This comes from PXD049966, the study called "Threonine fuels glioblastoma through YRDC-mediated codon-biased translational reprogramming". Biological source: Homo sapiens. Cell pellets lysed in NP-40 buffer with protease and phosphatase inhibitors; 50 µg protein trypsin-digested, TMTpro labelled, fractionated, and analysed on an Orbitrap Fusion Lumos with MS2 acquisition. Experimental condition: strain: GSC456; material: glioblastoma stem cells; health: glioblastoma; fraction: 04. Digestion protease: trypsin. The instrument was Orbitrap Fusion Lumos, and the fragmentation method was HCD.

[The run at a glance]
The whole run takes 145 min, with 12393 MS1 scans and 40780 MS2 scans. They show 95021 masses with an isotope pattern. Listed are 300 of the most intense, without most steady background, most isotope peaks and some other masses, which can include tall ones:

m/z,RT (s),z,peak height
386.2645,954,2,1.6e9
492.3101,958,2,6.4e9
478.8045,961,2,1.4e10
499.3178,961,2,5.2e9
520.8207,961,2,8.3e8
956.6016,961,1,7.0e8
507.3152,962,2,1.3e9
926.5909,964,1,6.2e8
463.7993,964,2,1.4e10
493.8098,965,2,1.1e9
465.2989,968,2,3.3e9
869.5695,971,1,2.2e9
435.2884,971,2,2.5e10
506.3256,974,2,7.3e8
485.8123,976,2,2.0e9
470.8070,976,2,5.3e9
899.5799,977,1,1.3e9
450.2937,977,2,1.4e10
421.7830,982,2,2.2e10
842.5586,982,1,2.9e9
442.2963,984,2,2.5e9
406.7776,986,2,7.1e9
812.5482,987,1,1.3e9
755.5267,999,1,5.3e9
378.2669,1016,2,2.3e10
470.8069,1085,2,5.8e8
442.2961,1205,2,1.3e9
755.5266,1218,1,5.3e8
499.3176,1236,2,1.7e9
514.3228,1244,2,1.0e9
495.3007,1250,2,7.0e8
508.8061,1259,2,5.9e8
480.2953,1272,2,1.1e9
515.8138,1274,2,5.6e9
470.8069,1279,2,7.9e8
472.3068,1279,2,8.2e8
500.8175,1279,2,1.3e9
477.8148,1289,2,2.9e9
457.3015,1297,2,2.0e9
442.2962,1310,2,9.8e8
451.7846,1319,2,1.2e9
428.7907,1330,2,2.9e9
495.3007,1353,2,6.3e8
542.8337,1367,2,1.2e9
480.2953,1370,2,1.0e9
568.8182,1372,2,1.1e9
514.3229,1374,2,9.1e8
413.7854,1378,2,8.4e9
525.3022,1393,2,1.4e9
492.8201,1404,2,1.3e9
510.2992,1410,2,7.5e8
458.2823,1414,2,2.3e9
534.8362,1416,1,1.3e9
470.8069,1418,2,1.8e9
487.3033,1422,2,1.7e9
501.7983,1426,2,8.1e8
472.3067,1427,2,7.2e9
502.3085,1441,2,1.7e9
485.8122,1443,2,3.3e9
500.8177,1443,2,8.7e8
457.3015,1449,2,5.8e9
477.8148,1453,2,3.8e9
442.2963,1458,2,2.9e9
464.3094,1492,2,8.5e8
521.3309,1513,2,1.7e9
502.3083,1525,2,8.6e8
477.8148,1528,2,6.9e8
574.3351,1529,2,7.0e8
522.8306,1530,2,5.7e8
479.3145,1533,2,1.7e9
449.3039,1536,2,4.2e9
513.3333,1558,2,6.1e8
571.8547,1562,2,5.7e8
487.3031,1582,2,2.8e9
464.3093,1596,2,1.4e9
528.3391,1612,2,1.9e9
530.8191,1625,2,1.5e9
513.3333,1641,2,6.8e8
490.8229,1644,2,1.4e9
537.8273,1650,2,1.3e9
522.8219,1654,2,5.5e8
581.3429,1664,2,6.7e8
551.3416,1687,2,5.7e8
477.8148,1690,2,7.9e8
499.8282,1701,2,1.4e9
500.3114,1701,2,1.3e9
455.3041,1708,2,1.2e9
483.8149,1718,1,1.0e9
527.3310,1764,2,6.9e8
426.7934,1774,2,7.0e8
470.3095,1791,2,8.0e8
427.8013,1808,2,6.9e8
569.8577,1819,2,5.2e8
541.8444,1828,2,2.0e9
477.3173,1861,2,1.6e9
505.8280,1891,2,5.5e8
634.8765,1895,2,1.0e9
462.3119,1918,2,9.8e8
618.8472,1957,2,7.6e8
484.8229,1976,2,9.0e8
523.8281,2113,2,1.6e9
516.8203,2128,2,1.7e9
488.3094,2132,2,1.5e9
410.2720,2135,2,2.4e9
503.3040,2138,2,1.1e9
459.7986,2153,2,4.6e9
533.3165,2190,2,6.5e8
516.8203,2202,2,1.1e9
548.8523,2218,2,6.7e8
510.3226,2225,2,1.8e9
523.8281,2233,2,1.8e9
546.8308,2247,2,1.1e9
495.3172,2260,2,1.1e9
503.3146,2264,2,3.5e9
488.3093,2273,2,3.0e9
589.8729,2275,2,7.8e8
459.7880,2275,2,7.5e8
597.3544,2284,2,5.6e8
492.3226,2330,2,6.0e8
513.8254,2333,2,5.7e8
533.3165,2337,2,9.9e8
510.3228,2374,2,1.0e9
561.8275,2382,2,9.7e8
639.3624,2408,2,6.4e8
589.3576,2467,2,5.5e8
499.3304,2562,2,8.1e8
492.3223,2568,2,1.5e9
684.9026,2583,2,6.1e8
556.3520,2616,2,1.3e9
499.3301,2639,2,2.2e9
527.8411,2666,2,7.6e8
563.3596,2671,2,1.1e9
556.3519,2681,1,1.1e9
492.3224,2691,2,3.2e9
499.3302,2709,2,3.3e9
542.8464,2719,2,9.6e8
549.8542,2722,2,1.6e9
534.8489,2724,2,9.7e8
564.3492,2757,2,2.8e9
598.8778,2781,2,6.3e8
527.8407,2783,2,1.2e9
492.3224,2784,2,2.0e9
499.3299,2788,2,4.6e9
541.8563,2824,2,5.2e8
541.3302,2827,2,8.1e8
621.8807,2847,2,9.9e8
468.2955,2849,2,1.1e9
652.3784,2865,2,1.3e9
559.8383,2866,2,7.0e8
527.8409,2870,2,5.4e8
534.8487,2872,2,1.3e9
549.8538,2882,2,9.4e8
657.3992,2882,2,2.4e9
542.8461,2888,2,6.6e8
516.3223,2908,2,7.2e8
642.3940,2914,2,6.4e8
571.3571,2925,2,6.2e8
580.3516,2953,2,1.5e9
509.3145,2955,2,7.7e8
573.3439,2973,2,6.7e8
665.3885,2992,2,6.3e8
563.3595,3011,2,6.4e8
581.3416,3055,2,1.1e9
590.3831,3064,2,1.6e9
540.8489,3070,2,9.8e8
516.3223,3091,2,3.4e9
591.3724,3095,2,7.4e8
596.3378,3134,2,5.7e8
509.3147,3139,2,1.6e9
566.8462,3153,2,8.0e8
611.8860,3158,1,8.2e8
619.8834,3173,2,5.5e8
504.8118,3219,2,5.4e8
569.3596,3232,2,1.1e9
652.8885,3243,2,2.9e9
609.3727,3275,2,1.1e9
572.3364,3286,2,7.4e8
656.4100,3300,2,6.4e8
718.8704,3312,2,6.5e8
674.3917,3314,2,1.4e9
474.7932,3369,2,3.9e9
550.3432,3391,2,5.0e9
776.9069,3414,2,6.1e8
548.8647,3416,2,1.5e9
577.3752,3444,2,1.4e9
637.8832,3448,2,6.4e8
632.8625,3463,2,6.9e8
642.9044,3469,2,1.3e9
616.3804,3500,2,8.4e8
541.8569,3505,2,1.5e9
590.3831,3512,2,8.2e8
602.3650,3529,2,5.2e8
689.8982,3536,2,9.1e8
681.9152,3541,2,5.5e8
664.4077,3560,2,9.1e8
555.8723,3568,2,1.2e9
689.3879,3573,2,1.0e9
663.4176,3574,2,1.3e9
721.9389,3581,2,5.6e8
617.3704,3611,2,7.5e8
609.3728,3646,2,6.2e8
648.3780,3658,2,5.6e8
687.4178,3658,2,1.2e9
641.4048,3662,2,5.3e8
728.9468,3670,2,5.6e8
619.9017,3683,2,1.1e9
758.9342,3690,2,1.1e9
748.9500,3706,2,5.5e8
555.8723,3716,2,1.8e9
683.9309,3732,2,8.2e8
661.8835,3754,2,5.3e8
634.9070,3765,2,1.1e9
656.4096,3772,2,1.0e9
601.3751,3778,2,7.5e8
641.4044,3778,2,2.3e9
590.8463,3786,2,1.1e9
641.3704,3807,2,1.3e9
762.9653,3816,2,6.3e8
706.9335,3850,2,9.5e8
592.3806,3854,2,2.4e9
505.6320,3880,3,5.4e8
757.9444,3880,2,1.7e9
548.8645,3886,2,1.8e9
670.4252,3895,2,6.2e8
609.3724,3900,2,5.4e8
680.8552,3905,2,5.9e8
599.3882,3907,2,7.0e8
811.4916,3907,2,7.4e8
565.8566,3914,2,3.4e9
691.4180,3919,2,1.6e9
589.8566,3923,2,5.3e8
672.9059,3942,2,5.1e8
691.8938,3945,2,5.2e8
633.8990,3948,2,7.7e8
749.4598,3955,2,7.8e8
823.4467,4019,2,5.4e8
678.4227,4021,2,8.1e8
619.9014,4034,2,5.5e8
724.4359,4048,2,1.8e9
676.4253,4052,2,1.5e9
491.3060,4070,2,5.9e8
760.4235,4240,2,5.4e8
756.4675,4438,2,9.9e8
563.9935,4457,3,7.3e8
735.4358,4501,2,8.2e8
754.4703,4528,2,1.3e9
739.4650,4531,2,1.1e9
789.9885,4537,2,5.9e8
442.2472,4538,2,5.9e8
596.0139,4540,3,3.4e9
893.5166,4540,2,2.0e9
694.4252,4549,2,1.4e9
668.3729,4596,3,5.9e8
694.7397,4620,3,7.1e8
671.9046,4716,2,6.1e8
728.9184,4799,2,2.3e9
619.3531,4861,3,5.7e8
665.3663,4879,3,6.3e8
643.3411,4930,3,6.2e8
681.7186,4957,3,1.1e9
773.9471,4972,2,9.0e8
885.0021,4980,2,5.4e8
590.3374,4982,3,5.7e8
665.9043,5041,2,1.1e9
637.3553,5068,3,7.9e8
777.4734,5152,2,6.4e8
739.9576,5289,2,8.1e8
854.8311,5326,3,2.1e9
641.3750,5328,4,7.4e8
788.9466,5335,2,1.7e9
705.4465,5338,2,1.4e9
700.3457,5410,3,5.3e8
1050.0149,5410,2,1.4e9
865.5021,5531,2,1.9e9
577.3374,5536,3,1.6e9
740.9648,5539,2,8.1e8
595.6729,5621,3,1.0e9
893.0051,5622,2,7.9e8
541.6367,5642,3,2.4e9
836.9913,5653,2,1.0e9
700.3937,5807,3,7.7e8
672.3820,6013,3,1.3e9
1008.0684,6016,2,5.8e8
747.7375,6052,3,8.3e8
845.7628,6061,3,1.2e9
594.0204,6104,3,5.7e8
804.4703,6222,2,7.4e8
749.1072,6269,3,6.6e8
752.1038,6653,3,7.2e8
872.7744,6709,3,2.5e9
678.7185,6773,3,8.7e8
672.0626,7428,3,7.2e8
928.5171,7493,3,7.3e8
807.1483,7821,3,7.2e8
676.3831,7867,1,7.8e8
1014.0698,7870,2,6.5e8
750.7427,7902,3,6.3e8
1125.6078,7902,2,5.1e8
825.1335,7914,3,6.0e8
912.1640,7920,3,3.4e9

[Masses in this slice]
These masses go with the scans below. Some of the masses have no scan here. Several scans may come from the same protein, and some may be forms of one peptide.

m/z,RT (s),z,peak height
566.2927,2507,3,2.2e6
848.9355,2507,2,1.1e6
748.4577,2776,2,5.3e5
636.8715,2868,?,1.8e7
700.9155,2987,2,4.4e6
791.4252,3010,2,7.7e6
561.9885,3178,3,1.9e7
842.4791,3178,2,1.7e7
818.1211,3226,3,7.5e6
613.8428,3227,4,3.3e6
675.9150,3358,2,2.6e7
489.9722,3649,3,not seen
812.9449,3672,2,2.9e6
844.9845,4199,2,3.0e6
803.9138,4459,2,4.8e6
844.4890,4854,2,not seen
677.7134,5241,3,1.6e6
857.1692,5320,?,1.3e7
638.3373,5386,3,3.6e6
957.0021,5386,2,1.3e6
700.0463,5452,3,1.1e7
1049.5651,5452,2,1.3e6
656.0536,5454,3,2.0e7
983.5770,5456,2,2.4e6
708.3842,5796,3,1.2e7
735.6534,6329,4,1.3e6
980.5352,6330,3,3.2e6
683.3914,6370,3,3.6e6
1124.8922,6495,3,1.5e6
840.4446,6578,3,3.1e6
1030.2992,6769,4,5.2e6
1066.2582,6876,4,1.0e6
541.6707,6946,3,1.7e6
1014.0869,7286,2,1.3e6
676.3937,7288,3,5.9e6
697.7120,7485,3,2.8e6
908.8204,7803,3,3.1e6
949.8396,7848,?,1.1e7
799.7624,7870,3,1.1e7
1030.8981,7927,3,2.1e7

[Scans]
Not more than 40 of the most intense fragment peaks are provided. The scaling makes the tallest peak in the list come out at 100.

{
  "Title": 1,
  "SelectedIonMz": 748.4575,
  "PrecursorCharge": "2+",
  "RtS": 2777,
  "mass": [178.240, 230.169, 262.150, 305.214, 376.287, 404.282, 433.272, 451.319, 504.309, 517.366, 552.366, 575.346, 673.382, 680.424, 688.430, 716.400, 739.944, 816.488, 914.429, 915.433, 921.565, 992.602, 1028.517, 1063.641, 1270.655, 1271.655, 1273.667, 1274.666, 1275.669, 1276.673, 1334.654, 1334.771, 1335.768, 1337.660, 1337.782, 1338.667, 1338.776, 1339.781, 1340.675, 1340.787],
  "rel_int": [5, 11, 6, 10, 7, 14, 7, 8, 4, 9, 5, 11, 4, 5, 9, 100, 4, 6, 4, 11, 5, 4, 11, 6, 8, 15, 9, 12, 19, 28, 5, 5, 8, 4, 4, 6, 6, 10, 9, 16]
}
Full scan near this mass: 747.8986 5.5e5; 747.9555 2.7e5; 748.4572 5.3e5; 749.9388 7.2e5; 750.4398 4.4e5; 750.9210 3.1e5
Top hit: [TMTpro]-QAALQQTK[TMTpro] [very strong, 99%]
Ions assigned: y(1) (451.319); y(2) (552.366); y(3) (680.424); y(5) (921.565); y(6) (992.602); y(7) (1063.641); b(1) (433.272); b(2) (504.309); b(3) (575.346); b(4) (688.430); b(5) (816.488); p-NH3++ (739.944); cleaved tag (305.214)

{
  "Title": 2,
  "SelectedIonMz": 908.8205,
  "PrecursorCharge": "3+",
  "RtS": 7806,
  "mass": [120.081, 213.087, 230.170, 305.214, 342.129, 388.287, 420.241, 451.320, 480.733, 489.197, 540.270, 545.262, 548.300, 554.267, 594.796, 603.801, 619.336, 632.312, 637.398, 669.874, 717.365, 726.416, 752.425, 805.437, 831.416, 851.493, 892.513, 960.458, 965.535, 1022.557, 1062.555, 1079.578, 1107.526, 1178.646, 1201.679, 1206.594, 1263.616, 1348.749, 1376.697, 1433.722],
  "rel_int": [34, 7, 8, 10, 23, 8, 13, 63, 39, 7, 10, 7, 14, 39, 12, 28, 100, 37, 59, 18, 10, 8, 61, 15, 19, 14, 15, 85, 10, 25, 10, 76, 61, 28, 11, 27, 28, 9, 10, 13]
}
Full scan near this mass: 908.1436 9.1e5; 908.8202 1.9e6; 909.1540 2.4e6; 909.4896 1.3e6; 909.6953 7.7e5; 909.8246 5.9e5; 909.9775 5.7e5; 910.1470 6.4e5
Top hit: [TMTpro]-DQAPDEFVGLGLVGGNVDWK[TMTpro] [very strong, 99%]
Ions assigned: y(1) (451.320); y(2) (637.398); y(3) (752.425); y(4) (851.493); y(5) (965.535); y(6) (1022.557); y(7) (1079.578); y(8) (1178.646); y(10) (1348.749); b(1) (420.241); b(2) (548.300); b(3) (619.336); b(5) (831.416); b(6) (960.458); b(7) (1107.526); b(8) (1206.594); b(9) (1263.616); b(10) (1376.697); b(11) (1433.722); y(7)-NH3 (1062.555); int. PD (213.087); int. PDE (342.129); int. PDEF (489.197); immonium F (120.081); cleaved tag (305.214)

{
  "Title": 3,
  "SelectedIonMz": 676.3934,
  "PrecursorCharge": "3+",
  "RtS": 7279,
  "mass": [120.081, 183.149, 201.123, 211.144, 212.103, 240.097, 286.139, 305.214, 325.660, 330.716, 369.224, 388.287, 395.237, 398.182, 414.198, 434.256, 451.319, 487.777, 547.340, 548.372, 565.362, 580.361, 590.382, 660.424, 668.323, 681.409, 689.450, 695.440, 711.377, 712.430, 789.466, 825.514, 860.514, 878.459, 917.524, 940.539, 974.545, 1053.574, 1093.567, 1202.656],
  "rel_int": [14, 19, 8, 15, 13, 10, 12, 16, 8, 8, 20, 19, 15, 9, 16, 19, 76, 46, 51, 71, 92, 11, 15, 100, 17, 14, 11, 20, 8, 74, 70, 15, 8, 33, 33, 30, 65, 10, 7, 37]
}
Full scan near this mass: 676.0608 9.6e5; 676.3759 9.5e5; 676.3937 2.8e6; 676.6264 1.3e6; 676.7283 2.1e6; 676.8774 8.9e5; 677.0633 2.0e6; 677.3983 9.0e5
Top hit: [TMTpro]-EIIEQGIDLFNK[TMTpro] [very strong, 99%]
Ions assigned: y(1) (451.319); y(2) (565.362); y(3) (712.430); y(4) (825.514); y(5) (940.539); b(1) (434.256); b(2) (547.340); b(3) (660.424); b(4) (789.466); b(5) (917.524); b(6) (974.545); b(8) (1202.656); int. GID (286.139); int. QGID (414.198); immonium F (120.081); cleaved tag (305.214)

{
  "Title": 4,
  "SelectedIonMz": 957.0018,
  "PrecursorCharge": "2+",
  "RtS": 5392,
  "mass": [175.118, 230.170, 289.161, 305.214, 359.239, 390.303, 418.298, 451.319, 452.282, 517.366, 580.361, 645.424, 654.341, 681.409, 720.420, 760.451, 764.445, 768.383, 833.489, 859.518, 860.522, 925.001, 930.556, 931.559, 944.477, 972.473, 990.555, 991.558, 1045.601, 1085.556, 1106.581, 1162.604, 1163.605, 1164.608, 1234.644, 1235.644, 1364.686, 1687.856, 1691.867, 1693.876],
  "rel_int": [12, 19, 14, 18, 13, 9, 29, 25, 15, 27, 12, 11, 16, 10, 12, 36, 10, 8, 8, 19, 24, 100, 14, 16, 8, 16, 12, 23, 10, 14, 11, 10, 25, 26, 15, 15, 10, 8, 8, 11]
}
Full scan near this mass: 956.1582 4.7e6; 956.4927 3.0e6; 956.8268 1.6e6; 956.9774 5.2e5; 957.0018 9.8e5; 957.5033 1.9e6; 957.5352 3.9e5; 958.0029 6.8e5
Top hit: [TMTpro]-FSDNGFLM[Oxidation]TEK[TMTpro] [very strong, 99%]
Ions assigned: y(1) (451.319); y(2) (580.361); y(3) (681.409); b(1) (452.282); b(3) (654.341); b(4) (768.383); b(6) (972.473); b(7) (1085.556); y(4)-CH4SO (764.445); a(6) (944.477); p-CH4SO++ (925.001); cleaved tag (305.214)

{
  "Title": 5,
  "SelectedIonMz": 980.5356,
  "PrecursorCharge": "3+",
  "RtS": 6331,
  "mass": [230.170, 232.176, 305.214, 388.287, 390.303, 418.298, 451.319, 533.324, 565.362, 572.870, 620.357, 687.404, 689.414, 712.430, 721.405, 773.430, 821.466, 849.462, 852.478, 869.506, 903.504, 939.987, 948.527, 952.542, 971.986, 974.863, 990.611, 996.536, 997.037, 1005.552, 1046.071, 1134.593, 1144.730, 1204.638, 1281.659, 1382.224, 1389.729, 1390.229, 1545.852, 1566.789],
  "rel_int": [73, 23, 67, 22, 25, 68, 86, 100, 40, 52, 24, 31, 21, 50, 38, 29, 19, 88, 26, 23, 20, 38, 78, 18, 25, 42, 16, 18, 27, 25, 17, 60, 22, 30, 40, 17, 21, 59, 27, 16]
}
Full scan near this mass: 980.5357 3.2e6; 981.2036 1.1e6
Top hit: [TMTpro]-LDSTQVGEFLGDNDK[TMTpro]FNK[TMTpro] [very strong, 99%]
Ions assigned: y(1) (451.319); y(2) (565.362); y(3) (712.430); y(4) (1144.730); y(4)++ (572.870); y(6)++ (687.404); y(8) (1545.852); y(8)++ (773.430); y(10)++ (903.504); y(12)++ (996.536); y(13)++ (1046.071); b(1) (418.298); b(2) (533.324); b(3) (620.357); b(4) (721.405); b(5) (849.462); b(6) (948.527); b(7) (1005.552); b(8) (1134.593); b(9) (1281.659); b(12) (1566.789); a(1) (390.303); a(5) (821.466); p-NH3+++ (974.863); cleaved tag (305.214); y(12)++ iso1 (997.037)

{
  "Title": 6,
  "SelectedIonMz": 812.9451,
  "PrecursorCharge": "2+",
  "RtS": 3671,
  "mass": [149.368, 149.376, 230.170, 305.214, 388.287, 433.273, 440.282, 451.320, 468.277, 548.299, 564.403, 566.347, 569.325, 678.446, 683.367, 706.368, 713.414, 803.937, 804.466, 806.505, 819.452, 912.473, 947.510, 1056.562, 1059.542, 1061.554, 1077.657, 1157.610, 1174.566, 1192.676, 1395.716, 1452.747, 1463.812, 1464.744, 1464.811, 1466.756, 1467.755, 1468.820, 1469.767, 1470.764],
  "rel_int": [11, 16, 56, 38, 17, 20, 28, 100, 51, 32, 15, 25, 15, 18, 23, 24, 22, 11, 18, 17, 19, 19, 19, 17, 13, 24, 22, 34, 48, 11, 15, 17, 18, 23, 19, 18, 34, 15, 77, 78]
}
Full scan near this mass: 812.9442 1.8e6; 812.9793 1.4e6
Top hit: [TMTpro]-YTNQTFDK[TMTpro] [very strong, 99%]
Ions assigned: y(1) (451.320); y(2) (566.347); y(3) (713.414); y(6) (1056.562); y(7) (1157.610); b(1) (468.277); b(2) (569.325); b(3) (683.367); b(5) (912.473); b(6) (1059.542); b(7) (1174.566); a(1) (440.282); p-H2O++ (803.937); cleaved tag (305.214)
Looks chimeric with: [TMTpro]-QDGTIQNLK[TMTpro] [z=2] - b(2) (548.299); y(2) (564.403); y(3) (678.446); b(4) (706.368); y(4) (806.505); b(5) (819.452); b(6) (947.510); b(7) (1061.554); y(7) (1077.657); y(8) (1192.676)

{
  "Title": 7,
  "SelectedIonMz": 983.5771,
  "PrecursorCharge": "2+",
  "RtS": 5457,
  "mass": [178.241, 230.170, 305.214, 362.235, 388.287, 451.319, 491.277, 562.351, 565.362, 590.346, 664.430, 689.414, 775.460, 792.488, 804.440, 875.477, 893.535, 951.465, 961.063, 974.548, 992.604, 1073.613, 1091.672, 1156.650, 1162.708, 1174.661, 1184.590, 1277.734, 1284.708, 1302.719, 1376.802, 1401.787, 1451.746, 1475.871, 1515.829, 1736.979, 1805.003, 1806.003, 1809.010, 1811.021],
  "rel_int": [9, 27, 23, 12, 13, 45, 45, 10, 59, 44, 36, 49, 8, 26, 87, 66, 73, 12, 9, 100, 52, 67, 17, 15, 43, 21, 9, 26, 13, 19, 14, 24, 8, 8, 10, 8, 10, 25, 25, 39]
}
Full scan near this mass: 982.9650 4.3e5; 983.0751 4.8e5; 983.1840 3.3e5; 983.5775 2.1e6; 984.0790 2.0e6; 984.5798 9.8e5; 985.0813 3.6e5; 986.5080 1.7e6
Top hit: [TMTpro]-GEVVDAVVTQVNK[TMTpro] [very strong, 99%]
Ions assigned: y(1) (451.319); y(2) (565.362); y(3) (664.430); y(4) (792.488); y(5) (893.535); y(6) (992.604); y(7) (1091.672); y(8) (1162.708); y(9) (1277.734); y(10) (1376.802); y(11) (1475.871); b(1) (362.235); b(2) (491.277); b(3) (590.346); b(4) (689.414); b(5) (804.440); b(6) (875.477); b(7) (974.548); b(8) (1073.613); b(9) (1174.661); b(10) (1302.719); b(11) (1401.787); b(12) (1515.829); y(4)-NH3 (775.460); b(9)-H2O (1156.650); b(10)-H2O (1284.708); a(3) (562.351); cleaved tag (305.214)

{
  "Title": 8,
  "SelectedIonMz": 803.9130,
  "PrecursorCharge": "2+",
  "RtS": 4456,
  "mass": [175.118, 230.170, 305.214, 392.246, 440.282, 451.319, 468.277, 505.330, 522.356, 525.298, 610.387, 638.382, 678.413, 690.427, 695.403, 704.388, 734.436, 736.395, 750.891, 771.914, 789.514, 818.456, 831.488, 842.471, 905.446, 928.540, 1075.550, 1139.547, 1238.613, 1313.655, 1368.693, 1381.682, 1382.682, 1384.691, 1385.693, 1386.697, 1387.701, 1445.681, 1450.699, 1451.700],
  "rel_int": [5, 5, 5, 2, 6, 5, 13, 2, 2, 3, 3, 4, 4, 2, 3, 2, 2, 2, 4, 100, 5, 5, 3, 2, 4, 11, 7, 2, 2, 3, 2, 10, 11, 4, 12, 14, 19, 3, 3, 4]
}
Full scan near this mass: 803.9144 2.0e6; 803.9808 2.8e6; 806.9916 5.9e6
Top hit: [TMTpro]-YGIGFTNM[Oxidation]VER [strong, 90%]
Ions assigned: y(1) (175.118); y(10) (1139.547); b(1) (468.277); b(2) (525.298); b(3) (638.382); b(4) (695.403); b(5) (842.471); y(8)-CH4SO (905.446); y(10)-CH4SO (1075.550); a(1) (440.282); a(3) (610.387); p-CH4SO++ (771.914); cleaved tag (305.214)
Looks chimeric with: [TMTpro]-YPIPPPDAK[TMTpro] [z=2] - y(1) (451.319); y(2) (522.356); b(3) (678.413); y(4) (734.436); y(5) (831.488); y(6) (928.540)

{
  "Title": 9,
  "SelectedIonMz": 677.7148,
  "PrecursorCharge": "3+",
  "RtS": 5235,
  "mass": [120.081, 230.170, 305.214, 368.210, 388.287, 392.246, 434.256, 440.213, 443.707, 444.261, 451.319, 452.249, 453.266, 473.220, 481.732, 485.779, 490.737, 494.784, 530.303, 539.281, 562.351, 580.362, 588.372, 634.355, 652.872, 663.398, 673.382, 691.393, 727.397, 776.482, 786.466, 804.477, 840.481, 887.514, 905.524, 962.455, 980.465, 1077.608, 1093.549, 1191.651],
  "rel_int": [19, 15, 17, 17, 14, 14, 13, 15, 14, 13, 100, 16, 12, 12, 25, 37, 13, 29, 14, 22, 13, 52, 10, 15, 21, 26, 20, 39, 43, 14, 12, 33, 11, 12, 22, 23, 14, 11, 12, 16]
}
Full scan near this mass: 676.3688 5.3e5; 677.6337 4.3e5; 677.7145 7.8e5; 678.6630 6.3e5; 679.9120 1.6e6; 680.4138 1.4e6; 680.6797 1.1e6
Top hit: [TMTpro]-ELGSLTTANLM[Oxidation]EK[TMTpro] [very strong, 99%]
Ions assigned: y(1) (451.319); y(2) (580.362); y(3) (727.397); y(4) (840.481); b(1) (434.256); b(4) (691.393); b(5) (804.477); b(6) (905.524); b(8) (1077.608); b(9) (1191.651); y(2)-H2O (562.351); b(4)-H2O (673.382); b(5)-H2O (786.466); b(6)-H2O (887.514); a(4) (663.398); a(5) (776.482); cleaved tag (305.214)

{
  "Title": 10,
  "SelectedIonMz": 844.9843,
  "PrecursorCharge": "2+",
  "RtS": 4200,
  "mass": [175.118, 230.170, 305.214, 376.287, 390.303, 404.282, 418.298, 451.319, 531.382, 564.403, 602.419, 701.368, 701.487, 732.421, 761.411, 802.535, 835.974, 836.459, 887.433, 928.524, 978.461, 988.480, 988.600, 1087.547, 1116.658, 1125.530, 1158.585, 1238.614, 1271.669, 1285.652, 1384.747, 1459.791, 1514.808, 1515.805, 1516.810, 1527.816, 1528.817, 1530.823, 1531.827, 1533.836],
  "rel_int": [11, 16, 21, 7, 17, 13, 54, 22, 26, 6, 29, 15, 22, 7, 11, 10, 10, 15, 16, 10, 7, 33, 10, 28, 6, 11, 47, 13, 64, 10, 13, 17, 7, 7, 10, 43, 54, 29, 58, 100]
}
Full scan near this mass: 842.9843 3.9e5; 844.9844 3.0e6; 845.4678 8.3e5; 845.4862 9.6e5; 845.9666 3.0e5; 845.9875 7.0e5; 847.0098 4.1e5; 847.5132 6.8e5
Top hit: [TMTpro]-LLAVTGEQAQQAR [very strong, 99%]
Ions assigned: y(1) (175.118); y(6) (701.368); y(8) (887.433); y(9) (988.480); y(10) (1087.547); y(11) (1158.585); y(12) (1271.669); b(1) (418.298); b(2) (531.382); b(3) (602.419); b(4) (701.487); b(5) (802.535); b(7) (988.600); b(8) (1116.658); a(1) (390.303); p-H2O++ (835.974); cleaved tag (305.214)

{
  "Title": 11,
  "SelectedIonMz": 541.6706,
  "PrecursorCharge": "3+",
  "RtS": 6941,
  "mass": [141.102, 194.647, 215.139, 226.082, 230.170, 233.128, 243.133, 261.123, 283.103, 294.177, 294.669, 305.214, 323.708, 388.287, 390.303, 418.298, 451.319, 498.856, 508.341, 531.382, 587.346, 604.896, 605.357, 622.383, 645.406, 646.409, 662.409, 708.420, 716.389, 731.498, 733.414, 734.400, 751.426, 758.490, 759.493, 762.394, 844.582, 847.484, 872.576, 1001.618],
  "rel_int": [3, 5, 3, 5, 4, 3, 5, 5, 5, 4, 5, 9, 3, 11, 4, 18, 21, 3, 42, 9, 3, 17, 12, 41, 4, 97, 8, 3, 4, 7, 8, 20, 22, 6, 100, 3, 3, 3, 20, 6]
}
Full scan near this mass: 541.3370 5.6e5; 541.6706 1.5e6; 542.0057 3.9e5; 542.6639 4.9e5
Top hit: [TMTpro]-IIDLLENGK[TMTpro] [very strong, 99%]
Ions assigned: y(1) (451.319); y(2) (508.341); y(3) (622.383); y(4) (751.426); b(1) (418.298); b(2) (531.382); b(3) (646.409); b(4) (759.493); b(5) (872.576); b(6) (1001.618); y(3)-NH3 (605.357); y(4)-H2O (733.414); y(4)-NH3 (734.400); y(5)-NH3 (847.484); a(1) (390.303); a(4) (731.498); a(5) (844.582); int. LE-CO (215.139); int. LE (243.133); cleaved tag (305.214)

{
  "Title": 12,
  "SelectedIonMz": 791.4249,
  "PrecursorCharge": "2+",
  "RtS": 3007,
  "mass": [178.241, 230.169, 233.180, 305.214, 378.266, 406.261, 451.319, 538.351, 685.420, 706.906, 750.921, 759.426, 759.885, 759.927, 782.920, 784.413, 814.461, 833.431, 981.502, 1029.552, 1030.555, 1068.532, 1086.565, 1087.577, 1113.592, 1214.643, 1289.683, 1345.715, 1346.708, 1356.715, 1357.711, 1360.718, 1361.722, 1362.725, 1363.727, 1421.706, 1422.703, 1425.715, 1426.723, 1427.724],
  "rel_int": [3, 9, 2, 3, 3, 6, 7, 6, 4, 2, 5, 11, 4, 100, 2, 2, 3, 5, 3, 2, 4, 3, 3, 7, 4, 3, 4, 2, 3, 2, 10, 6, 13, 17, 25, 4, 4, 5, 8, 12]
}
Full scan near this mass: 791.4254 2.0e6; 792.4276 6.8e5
Top hit: [TMTpro]-TM[Oxidation]SQEFSK[TMTpro] [strong, 90%]
Ions assigned: y(1) (451.319); y(2) (538.351); y(3) (685.420); y(4) (814.461); y(6) (1029.552); b(1) (406.261); b(5)-CH4SO (833.431); a(1) (378.266); p-CH4SO++ (759.426); cleaved tag (305.214)

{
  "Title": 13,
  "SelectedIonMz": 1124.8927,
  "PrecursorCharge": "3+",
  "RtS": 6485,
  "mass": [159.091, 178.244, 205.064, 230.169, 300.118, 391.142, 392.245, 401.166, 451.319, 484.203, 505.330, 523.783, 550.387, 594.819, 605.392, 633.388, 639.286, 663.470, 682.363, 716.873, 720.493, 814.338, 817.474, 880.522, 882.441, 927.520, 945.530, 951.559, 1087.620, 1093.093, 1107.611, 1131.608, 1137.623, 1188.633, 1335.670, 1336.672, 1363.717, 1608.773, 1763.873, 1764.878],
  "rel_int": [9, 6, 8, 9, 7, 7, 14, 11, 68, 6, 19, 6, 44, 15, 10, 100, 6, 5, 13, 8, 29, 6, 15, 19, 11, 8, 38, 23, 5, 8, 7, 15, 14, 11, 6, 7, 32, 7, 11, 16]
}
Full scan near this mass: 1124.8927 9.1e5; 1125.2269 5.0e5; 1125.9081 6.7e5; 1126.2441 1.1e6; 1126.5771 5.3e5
Top hit: [TMTpro]-SLQPSQWGM[Oxidation]LC[Carbamidomethyl]PSDTPEGEAC[Carbamidomethyl]GLVK[TMTpro] picked at isotope +1 [very strong, 99%]
Ions assigned: y(1) (451.319); y(2) (550.387); y(3) (663.470); y(4) (720.493); y(5) (880.522); y(6) (951.559); y(8) (1137.623); y(10) (1363.717); y(10)++ (682.363); y(14) (1763.873); y(14)++ (882.441); b(1) (392.245); b(2) (505.330); b(3) (633.388); b(5) (817.474); b(6) (945.530); b(7) (1131.608); b(8) (1188.633); b(9) (1335.670); b(11) (1608.773); b(6)-H2O (927.520); a(3) (605.392); int. GM[Oxidation] (205.064); int. PSD (300.118); int. WGM[Oxidation] (391.142); int. PSDT (401.166); int. PEGEA (484.203); immonium W (159.091); b(9) iso1 (1336.672); y(14) iso1 (1764.878)

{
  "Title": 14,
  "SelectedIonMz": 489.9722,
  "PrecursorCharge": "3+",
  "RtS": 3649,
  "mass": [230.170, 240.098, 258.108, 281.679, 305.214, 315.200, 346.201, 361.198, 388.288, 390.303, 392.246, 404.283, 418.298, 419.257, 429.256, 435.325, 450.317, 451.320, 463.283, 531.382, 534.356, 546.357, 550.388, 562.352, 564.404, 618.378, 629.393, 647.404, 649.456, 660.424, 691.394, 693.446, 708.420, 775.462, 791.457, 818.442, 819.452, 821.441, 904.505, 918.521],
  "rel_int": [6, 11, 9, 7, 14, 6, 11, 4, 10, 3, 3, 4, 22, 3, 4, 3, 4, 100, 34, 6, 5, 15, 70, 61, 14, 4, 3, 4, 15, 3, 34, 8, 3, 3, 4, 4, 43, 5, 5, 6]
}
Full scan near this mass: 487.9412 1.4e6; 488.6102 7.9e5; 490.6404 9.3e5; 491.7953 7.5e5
Top hit: [TMTpro]-SAVEQVVK[TMTpro] [very strong, 99%]
Ions assigned: y(1) (451.320); y(2) (550.388); y(3) (649.456); b(1) (392.246); b(2) (463.283); b(3) (562.352); b(4) (691.394); b(5) (819.452); b(6) (918.521); a(3) (534.356); a(5) (791.457); int. EQ-H2O (240.098); int. EQ (258.108); cleaved tag (305.214)

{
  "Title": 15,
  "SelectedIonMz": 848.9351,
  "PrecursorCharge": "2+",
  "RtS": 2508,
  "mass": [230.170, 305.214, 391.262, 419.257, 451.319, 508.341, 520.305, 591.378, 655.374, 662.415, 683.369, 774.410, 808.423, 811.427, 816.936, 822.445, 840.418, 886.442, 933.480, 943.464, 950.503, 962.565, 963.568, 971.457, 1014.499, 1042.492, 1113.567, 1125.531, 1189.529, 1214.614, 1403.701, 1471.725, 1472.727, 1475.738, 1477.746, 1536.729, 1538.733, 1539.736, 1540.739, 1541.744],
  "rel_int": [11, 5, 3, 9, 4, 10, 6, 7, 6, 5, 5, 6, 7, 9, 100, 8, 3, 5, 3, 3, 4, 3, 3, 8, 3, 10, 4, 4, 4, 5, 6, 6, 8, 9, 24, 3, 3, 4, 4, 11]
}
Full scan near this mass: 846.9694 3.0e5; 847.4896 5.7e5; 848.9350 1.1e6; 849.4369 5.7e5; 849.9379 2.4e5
Top hit: [TMTpro]-NTYQC[Carbamidomethyl]AM[Oxidation]GK[TMTpro] [very strong, 99%]
Ions assigned: y(1) (451.319); y(2) (508.341); y(3) (655.374); y(5) (886.442); y(6) (1014.499); b(1) (419.257); b(2) (520.305); b(3) (683.369); b(4) (811.427); b(5) (971.457); b(6) (1042.492); b(7) (1189.529); y(3)-CH4SO (591.378); y(4)-CH4SO (662.415); y(5)-CH4SO (822.445); y(6)-CH4SO (950.503); y(7)-CH4SO (1113.567); y(8)-CH4SO (1214.614); b(7)-CH4SO (1125.531); a(1) (391.262); a(5) (943.464); p-CH4SO++ (816.936); p-NH3++ (840.418); cleaved tag (305.214)

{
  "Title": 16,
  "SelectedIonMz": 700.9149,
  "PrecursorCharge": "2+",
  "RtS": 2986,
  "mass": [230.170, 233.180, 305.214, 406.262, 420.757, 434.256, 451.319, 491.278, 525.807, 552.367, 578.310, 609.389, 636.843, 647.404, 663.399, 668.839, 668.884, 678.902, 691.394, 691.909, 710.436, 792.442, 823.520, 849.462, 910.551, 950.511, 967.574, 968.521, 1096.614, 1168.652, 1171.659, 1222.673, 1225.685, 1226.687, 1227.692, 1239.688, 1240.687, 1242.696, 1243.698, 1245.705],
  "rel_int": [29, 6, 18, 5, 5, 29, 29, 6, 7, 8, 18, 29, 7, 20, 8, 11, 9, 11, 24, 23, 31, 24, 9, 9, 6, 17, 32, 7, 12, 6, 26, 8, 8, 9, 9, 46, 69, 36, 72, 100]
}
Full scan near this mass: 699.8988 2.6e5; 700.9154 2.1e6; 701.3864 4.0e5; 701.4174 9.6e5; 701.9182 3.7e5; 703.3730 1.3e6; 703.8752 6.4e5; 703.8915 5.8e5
Top hit: [TMTpro]-EGSLTGTK[TMTpro] [very strong, 99%]
Ions assigned: y(1) (451.319); y(2) (552.367); y(3) (609.389); y(4) (710.436); y(5) (823.520); y(6) (910.551); y(7) (967.574); b(1) (434.256); b(2) (491.278); b(3) (578.310); b(4) (691.394); b(5) (792.442); b(6) (849.462); b(7) (950.511); a(1) (406.262); a(4) (663.399); p-H2O++ (691.909); cleaved tag (305.214)

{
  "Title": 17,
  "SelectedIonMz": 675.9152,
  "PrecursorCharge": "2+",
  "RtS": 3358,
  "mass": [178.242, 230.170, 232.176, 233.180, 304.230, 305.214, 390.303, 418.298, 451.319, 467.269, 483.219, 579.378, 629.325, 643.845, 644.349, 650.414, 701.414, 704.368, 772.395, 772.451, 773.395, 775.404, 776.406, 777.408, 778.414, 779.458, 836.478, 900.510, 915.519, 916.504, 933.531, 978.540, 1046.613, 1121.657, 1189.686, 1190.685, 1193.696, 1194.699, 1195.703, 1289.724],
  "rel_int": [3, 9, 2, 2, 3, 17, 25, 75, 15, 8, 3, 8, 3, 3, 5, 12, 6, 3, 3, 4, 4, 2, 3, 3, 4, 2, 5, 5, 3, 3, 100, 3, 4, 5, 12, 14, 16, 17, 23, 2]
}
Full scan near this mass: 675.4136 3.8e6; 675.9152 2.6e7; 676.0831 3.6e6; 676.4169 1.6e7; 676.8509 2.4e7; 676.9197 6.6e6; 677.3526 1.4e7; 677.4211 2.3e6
Top hit: [TMTpro]-LPGEAQK[TMTpro] [very strong, 99%]
Ions assigned: y(1) (451.319); y(2) (579.378); y(3) (650.414); y(4) (779.458); y(5) (836.478); y(6) (933.531); y(6)++ (467.269); b(1) (418.298); b(4) (701.414); b(5) (772.451); b(6) (900.510); y(6)-H2O (915.519); y(6)-NH3 (916.504); a(1) (390.303); int. PGEAQ (483.219); cleaved tag (305.214)

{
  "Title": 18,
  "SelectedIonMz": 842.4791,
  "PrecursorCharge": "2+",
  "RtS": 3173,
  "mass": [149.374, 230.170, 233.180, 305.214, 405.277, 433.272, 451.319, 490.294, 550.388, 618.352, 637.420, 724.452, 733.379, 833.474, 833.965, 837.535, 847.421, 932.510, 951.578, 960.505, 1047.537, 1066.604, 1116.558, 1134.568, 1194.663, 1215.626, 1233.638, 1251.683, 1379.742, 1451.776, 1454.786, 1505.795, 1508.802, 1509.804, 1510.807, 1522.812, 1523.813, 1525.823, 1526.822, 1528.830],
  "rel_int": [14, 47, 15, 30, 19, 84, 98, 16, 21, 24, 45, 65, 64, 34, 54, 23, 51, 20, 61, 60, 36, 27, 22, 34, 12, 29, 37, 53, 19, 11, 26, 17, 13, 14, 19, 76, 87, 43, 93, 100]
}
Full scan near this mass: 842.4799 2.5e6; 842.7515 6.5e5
Top hit: [TMTpro]-QGQDNLSSVK[TMTpro] [very strong, 99%]
Ions assigned: y(1) (451.319); y(2) (550.388); y(3) (637.420); y(4) (724.452); y(5) (837.535); y(6) (951.578); y(7) (1066.604); y(8) (1194.663); y(9) (1251.683); b(1) (433.272); b(2) (490.294); b(3) (618.352); b(4) (733.379); b(5) (847.421); b(6) (960.505); b(7) (1047.537); b(8) (1134.568); b(9) (1233.638); b(8)-H2O (1116.558); b(9)-H2O (1215.626); a(1) (405.277); a(6) (932.510); p-H2O++ (833.474); p-NH3++ (833.965); cleaved tag (305.214)

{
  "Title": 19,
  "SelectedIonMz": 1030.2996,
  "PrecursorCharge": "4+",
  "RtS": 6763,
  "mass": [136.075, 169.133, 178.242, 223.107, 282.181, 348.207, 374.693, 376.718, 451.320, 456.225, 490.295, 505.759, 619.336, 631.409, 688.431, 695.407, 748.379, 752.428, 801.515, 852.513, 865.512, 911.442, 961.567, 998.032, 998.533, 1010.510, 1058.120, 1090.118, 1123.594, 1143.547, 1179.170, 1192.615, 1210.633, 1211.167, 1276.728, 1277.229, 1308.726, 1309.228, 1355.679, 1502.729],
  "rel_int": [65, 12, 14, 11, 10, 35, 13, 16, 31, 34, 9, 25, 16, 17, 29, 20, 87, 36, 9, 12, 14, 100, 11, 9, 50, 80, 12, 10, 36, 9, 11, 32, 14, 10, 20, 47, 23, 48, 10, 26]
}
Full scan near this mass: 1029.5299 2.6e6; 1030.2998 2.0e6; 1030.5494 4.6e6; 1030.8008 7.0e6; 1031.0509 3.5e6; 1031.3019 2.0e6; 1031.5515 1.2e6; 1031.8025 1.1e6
Top hit: [TMTpro]-GQEEYVLSYEPVNQQEVNYTRPVIILGPM[Oxidation]K[TMTpro] [strong, 90%]
Ions assigned: y(1) (451.320); y(3) (695.407); y(3)++ (348.207); y(4) (752.428); y(4)++ (376.718); y(5) (865.512); y(20)++ (1308.726); b(2) (490.295); b(3) (619.336); b(4) (748.379); b(5) (911.442); b(6) (1010.510); b(7) (1123.594); b(8) (1210.633); b(10) (1502.729); y(3)-CH4SO (631.409); y(4)-CH4SO (688.431); y(5)-CH4SO (801.515); y(6)-NH3 (961.567); y(20)-CH4SO++ (1276.728); b(8)-H2O (1192.615); b(9)-H2O (1355.679); immonium Y (136.075); y(20)-CH4SO++ iso1 (1277.229); y(20)++ iso1 (1309.228)

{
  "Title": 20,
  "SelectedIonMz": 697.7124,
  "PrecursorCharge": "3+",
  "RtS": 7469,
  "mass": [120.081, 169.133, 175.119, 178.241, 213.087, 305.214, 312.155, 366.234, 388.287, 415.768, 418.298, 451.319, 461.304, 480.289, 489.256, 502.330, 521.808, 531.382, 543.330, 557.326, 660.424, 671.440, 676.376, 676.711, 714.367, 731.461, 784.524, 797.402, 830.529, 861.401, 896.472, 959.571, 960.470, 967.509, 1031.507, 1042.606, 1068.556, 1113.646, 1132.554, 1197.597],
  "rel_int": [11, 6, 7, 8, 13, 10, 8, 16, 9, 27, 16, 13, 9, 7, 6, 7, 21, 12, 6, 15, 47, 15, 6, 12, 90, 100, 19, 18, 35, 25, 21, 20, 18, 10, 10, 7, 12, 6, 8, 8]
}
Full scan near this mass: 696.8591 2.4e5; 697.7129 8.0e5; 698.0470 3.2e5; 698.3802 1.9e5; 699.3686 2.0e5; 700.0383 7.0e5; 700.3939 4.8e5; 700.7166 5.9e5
Top hit: [TMTpro]-LIEAVETAVM[Oxidation]PQWQR [very strong, 99%]
Ions assigned: y(1) (175.119); y(3) (489.256); y(5) (714.367); y(6) (861.401); y(7) (960.470); y(8) (1031.507); y(9) (1132.554); b(1) (418.298); b(2) (531.382); b(3) (660.424); b(4) (731.461); b(5) (830.529); b(6) (959.571); y(6)-CH4SO (797.402); y(7)-CH4SO (896.472); y(8)-CH4SO (967.509); y(9)-CH4SO (1068.556); y(10)-CH4SO (1197.597); b(7)-H2O (1042.606); b(8)-H2O (1113.646); p-CH4SO+++ (676.376); cleaved tag (305.214); p-CH4SO+++ iso1 (676.711)

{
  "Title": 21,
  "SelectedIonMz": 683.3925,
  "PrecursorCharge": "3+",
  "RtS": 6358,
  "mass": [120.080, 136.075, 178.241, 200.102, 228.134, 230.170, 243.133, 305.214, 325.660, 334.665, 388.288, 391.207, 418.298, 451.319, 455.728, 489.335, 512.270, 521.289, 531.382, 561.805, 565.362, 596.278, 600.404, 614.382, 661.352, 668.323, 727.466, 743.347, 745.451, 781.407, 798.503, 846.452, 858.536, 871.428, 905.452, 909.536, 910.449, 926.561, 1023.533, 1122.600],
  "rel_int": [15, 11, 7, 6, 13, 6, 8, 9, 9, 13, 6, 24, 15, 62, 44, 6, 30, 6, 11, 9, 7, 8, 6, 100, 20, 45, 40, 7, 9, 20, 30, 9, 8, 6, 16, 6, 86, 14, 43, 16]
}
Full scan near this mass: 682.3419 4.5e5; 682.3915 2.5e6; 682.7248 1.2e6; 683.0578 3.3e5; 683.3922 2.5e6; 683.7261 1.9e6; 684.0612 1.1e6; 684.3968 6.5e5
Top hit: [TMTpro]-SEM[Oxidation]LEIVQAIYK[TMTpro] [very strong, 99%]
Ions assigned: y(1) (451.319); y(2) (614.382); y(3) (727.466); y(4) (798.503); y(5) (926.561); b(2) (521.289); b(3) (668.323); b(4) (781.407); b(5) (910.449); b(6) (1023.533); b(7) (1122.600); y(5)-NH3 (909.536); b(5)-CH4SO (846.452); int. QA (200.102); int. VQ (228.134); int. LE (243.133); immonium Y (136.075); cleaved tag (305.214)

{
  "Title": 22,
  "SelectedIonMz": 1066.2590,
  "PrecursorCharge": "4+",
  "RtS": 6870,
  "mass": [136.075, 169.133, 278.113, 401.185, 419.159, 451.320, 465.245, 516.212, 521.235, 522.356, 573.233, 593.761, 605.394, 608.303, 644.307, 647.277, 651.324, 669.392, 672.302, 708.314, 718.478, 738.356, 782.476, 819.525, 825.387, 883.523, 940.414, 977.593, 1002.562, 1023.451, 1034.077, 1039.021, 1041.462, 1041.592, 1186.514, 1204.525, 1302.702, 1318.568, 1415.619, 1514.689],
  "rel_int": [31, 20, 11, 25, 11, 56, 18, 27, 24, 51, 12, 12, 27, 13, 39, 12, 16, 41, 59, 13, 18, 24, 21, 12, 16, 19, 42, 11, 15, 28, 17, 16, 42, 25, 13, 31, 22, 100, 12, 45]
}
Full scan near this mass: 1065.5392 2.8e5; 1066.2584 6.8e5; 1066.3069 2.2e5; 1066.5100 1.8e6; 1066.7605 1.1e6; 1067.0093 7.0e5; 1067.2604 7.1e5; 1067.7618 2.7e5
Top hit: [TMTpro]-C[Carbamidomethyl]WSSDTYNPVPGVM[Oxidation]DGVPSANNYQGGFGTTLM[Oxidation]AK[TMTpro] [very strong, 99%]
Ions assigned: y(1) (451.320); y(2) (522.356); y(3) (669.392); y(4) (782.476); y(5) (883.523); y(7) (1041.592); y(10) (1302.702); y(17)++ (1039.021); b(1) (465.245); b(2) (651.324); b(3) (738.356); b(4) (825.387); b(5) (940.414); b(6) (1041.462); b(7) (1204.525); b(8) (1318.568); b(9) (1415.619); b(10) (1514.689); y(3)-CH4SO (605.394); y(4)-CH4SO (718.478); y(5)-CH4SO (819.525); y(7)-CH4SO (977.593); b(6)-H2O (1023.451); b(7)-H2O (1186.514); int. YN (278.113); int. PGVM[Oxidation] (401.185); int. GVM[Oxidation]D (419.159); int. PGVM[Oxidation]D (516.212); int. PGVM[Oxidation]DG (573.233); int. PSANNY (647.277); immonium Y (136.075)

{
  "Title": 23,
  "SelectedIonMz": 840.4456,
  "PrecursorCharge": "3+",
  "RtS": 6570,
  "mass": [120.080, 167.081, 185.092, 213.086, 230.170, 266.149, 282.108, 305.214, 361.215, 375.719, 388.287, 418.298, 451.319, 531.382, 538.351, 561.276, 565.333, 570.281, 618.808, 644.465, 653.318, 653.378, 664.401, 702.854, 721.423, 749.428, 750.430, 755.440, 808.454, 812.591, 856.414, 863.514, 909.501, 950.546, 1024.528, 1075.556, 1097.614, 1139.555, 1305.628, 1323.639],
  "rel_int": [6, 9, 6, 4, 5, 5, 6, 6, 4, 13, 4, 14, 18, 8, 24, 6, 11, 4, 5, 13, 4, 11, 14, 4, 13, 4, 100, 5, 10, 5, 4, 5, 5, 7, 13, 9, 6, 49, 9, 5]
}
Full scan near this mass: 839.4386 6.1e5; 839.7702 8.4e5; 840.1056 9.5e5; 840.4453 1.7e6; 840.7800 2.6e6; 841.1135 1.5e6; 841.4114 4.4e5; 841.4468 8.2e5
Top hit: [TMTpro]-IM[Oxidation]VGSTDDPSVFSLPDSK[TMTpro] [very strong, 99%]
Ions assigned: y(1) (451.319); y(2) (538.351); y(3) (653.378); y(4) (750.430); y(4)++ (375.719); y(5) (863.514); y(6) (950.546); y(7) (1097.614); b(1) (418.298); b(2) (565.333); b(3) (664.401); b(4) (721.423); b(5) (808.454); b(6) (909.501); b(7) (1024.528); b(8) (1139.555); b(10) (1323.639); b(8)-CH4SO (1075.556); b(10)-H2O (1305.628); int. PS-H2O (167.081); int. PS (185.092); int. DP (213.086); immonium F (120.080); cleaved tag (305.214)

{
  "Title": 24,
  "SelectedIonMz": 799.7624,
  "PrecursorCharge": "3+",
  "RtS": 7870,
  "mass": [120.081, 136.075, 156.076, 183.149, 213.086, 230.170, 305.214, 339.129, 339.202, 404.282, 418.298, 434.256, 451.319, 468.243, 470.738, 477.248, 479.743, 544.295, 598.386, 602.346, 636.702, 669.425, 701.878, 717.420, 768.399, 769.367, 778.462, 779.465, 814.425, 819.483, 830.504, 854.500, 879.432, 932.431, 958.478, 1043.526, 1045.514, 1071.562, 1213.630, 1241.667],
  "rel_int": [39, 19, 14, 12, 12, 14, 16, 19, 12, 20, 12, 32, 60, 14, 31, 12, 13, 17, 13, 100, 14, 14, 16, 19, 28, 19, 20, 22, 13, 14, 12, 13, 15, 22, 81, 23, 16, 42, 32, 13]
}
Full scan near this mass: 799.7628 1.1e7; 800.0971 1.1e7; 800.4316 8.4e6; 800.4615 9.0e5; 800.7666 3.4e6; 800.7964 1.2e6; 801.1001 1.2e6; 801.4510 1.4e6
Top hit: [TMTpro]-EPAPDSGLLGLFQGQNSLLH [very strong, 99%]
Ions assigned: y(1) (156.076); y(7) (768.399); y(9) (1043.526); y(11) (1213.630); b(1) (434.256); b(3) (602.346); b(5) (814.425); b(7) (958.478); b(8) (1071.562); b(10) (1241.667); y(8)-NH3 (879.432); int. PD (213.086); immonium F (120.081); cleaved tag (305.214)

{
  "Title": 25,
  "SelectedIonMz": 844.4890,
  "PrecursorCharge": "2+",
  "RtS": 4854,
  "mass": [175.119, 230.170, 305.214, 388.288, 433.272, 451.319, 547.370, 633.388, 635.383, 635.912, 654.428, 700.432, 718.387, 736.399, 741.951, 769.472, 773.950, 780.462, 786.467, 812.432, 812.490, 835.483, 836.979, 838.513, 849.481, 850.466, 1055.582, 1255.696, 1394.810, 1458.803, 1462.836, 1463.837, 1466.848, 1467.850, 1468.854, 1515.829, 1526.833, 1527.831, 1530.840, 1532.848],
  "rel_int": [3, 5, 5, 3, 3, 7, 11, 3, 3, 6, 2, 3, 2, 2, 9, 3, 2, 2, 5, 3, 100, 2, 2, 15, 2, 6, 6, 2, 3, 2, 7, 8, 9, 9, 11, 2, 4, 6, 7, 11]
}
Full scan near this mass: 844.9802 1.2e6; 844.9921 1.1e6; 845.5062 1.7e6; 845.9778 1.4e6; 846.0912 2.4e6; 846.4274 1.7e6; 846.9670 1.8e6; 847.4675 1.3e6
Top hit: [Acetyl]-VM[Oxidation]EK[TMTpro]PSPLLVGR [strong, 90%]
Ions assigned: y(1) (175.119); y(6) (654.428); y(8) (838.513); y(9)++ (635.912); y(10)++ (700.432); y(11)++ (773.950); b(4) (850.466); y(11)-CH4SO++ (741.951); b(4)-CH4SO (786.467); p-CH4SO++ (812.490); p-H2O++ (835.483); cleaved tag (305.214)

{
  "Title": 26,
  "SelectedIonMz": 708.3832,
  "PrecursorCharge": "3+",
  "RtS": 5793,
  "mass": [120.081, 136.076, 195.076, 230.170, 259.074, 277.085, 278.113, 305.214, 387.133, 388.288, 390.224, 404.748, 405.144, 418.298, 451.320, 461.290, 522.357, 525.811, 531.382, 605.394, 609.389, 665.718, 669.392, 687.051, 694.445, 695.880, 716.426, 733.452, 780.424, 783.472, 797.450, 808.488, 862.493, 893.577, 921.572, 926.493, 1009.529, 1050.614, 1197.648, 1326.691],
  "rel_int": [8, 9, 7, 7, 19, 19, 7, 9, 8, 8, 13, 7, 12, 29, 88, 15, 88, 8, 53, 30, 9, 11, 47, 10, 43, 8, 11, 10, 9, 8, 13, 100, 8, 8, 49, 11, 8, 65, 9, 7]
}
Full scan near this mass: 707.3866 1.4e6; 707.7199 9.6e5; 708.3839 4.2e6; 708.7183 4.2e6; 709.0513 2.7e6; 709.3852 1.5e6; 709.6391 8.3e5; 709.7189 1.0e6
Top hit: [TMTpro]-LLYNLEM[Oxidation]EQM[Oxidation]AK[TMTpro] [very strong, 99%]
Ions assigned: y(1) (451.320); y(2) (522.357); y(3) (669.392); y(4) (797.450); y(5) (926.493); b(1) (418.298); b(2) (531.382); b(3) (694.445); b(4) (808.488); b(5) (921.572); b(6) (1050.614); b(7) (1197.648); b(8) (1326.691); y(3)-CH4SO (605.394); y(4)-CH4SO (733.452); y(4)-NH3 (780.424); y(5)-CH4SO (862.493); y(6)-CH4SO (1009.529); a(5) (893.577); p-CH4SO+++ (687.051); int. EM[Oxidation]-H2O (259.074); int. EM[Oxidation] (277.085); int. YN (278.113); int. M[Oxidation]EQ-H2O (387.133); int. M[Oxidation]EQ (405.144); immonium Y (136.076); cleaved tag (305.214)

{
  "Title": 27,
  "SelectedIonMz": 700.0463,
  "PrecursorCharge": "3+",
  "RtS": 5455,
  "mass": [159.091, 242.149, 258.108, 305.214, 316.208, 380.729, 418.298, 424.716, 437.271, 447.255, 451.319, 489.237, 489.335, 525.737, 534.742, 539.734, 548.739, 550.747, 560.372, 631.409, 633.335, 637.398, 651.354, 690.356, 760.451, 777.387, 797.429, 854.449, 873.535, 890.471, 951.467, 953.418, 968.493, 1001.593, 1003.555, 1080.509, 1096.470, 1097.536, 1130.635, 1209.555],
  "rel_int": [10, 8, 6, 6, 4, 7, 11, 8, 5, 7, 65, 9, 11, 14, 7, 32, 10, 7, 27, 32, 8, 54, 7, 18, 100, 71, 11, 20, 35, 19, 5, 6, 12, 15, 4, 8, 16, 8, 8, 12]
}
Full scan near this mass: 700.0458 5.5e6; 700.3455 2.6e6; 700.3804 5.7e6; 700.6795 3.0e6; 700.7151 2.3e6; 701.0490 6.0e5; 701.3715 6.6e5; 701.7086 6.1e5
Top hit: [TMTpro]-LAAAELQENGC[Carbamidomethyl]WK[TMTpro] [very strong, 99%]
Ions assigned: y(1) (451.319); y(2) (637.398); y(3) (797.429); y(4) (854.449); y(5) (968.493); y(6) (1097.536); b(1) (418.298); b(2) (489.335); b(3) (560.372); b(4) (631.409); b(5) (760.451); b(6) (873.535); b(7) (1001.593); b(8) (1130.635); y(5)-NH3 (951.467); y(6)-NH3 (1080.509); int. LQ (242.149); int. QE (258.108); immonium W (159.091); cleaved tag (305.214)

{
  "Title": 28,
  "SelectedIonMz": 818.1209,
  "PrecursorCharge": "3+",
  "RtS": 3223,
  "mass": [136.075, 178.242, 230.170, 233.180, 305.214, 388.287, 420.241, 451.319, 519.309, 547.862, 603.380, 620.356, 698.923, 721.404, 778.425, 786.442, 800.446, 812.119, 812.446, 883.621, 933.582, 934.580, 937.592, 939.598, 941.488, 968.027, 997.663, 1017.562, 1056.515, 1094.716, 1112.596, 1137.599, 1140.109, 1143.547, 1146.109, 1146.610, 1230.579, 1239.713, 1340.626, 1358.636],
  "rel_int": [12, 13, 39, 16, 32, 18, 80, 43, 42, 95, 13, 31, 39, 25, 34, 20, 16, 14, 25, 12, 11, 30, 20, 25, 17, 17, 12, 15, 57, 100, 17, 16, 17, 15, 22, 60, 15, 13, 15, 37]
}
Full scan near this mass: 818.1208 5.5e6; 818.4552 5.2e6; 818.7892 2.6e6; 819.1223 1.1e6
Top hit: [TMTpro]-DVTTGYDSSQPNK[TMTpro]K[TMTpro] [very strong, 99%]
Ions assigned: y(1) (451.319); y(2) (883.621); y(3) (997.663); y(4) (1094.716); y(4)++ (547.862); y(7)++ (698.923); b(1) (420.241); b(2) (519.309); b(3) (620.356); b(4) (721.404); b(5) (778.425); b(6) (941.488); b(7) (1056.515); b(8) (1143.547); b(9) (1230.579); b(10) (1358.636); y(5)-NH3++ (603.380); b(10)-H2O (1340.626); p-H2O+++ (812.119); p-NH3+++ (812.446); immonium Y (136.075); cleaved tag (305.214)

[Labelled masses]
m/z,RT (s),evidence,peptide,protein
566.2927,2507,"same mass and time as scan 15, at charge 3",[TMTpro]-NTYQC[Carbamidomethyl]AM[Oxidation]GK[TMTpro],POLR3B
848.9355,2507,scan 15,[TMTpro]-NTYQC[Carbamidomethyl]AM[Oxidation]GK[TMTpro],POLR3B
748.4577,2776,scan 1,[TMTpro]-QAALQQTK[TMTpro],NFKB1
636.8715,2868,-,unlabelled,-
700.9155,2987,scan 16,[TMTpro]-EGSLTGTK[TMTpro],ARFGEF1
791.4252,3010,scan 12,[TMTpro]-TM[Oxidation]SQEFSK[TMTpro],RNF20
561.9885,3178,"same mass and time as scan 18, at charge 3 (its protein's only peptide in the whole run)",[TMTpro]-QGQDNLSSVK[TMTpro],ERP29 (rests on one peptide)
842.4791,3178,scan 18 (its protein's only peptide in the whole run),[TMTpro]-QGQDNLSSVK[TMTpro],ERP29 (rests on one peptide)
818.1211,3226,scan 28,[TMTpro]-DVTTGYDSSQPNK[TMTpro]K[TMTpro],PGM2L1
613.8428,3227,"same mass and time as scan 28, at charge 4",[TMTpro]-DVTTGYDSSQPNK[TMTpro]K[TMTpro],PGM2L1
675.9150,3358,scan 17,[TMTpro]-LPGEAQK[TMTpro],ARFGEF1 (or a close relative)
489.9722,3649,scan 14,[TMTpro]-SAVEQVVK[TMTpro],RNF20
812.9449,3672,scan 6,[TMTpro]-YTNQTFDK[TMTpro],POLR3B
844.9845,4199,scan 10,[TMTpro]-LLAVTGEQAQQAR,AARS2
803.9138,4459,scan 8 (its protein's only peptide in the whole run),[TMTpro]-YGIGFTNM[Oxidation]VER,TDG (rests on one peptide)
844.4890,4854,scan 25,[Acetyl]-VM[Oxidation]EK[TMTpro]PSPLLVGR,G3BP1 (or a close relative)
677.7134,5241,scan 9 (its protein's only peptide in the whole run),[TMTpro]-ELGSLTTANLM[Oxidation]EK[TMTpro],LIN52 (rests on one peptide)
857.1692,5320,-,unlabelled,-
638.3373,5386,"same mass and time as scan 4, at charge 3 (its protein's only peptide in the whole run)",[TMTpro]-FSDNGFLM[Oxidation]TEK[TMTpro],MANBA (rests on one peptide)
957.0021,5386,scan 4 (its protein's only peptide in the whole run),[TMTpro]-FSDNGFLM[Oxidation]TEK[TMTpro],MANBA (rests on one peptide)
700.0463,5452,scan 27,[TMTpro]-LAAAELQENGC[Carbamidomethyl]WK[TMTpro],PGM2L1
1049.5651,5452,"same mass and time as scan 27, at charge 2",[TMTpro]-LAAAELQENGC[Carbamidomethyl]WK[TMTpro],PGM2L1
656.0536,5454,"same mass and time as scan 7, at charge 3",[TMTpro]-GEVVDAVVTQVNK[TMTpro],POLR2G
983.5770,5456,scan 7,[TMTpro]-GEVVDAVVTQVNK[TMTpro],POLR2G
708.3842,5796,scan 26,[TMTpro]-LLYNLEM[Oxidation]EQM[Oxidation]AK[TMTpro],ARFGEF1 (or a close relative)
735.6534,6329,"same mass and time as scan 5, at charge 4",[TMTpro]-LDSTQVGEFLGDNDK[TMTpro]FNK[TMTpro],ARFGEF1
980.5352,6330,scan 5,[TMTpro]-LDSTQVGEFLGDNDK[TMTpro]FNK[TMTpro],ARFGEF1
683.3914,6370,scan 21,[TMTpro]-SEM[Oxidation]LEIVQAIYK[TMTpro],HPCAL1
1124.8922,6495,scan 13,[TMTpro]-SLQPSQWGM[Oxidation]LC[Carbamidomethyl]PSDTPEGEAC[Carbamidomethyl]GLVK[TMTpro] picked at isotope +1,POLR3B
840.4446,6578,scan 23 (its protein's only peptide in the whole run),[TMTpro]-IM[Oxidation]VGSTDDPSVFSLPDSK[TMTpro],PRKAB2 (rests on one peptide)
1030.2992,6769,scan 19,[TMTpro]-GQEEYVLSYEPVNQQEVNYTRPVIILGPM[Oxidation]K[TMTpro],DLG1
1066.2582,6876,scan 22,[TMTpro]-C[Carbamidomethyl]WSSDTYNPVPGVM[Oxidation]DGVPSANNYQGGFGTTLM[Oxidation]AK[TMTpro],HIBADH
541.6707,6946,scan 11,[TMTpro]-IIDLLENGK[TMTpro],PGM2L1
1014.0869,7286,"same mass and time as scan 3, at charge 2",[TMTpro]-EIIEQGIDLFNK[TMTpro],ARFGEF1
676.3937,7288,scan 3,[TMTpro]-EIIEQGIDLFNK[TMTpro],ARFGEF1
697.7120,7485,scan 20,[TMTpro]-LIEAVETAVM[Oxidation]PQWQR,AARS2
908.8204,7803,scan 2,[TMTpro]-DQAPDEFVGLGLVGGNVDWK[TMTpro],ARFGEF1
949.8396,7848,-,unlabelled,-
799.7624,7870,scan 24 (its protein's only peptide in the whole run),[TMTpro]-EPAPDSGLLGLFQGQNSLLH,ISOC2 (rests on one peptide)
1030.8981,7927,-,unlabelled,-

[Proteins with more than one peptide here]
- Scans 2, 3, 5, 16, 17 and 26: 6 peptides of Brefeldin A-inhibited guanine nucleotide-exchange protein 1 (ARFGEF1, Q9Y6D6). These scans cover residues 700-711, 743-760, 790-796, 909-920 and 1077-1104 of its 1849 residues. 2 of the peptides could also come from a close relative.
- Scans 6, 13 and 15: 3 peptides of DNA-directed RNA polymerase III subunit RPC2 (POLR3B, Q9NW08). These scans cover residues 470-494, 683-691 and 782-789 of its 1133 residues.
- Scans 10 and 20: 2 peptides of Alanine--tRNA ligase, mitochondrial (AARS2, Q5JTZ9). These scans cover residues 778-790 and 827-841 of its 985 residues.
- Scans 11, 27 and 28: 3 peptides of Glucose 1,6-bisphosphate synthase (PGM2L1, Q6PCE3). These scans cover residues 338-350, 419-427 and 530-543 of its 622 residues.
- Scans 12 and 14: 2 peptides of E3 ubiquitin-protein ligase BRE1A (RNF20, Q5VTR2). These scans cover residues 245-252 and 369-376 of its 975 residues.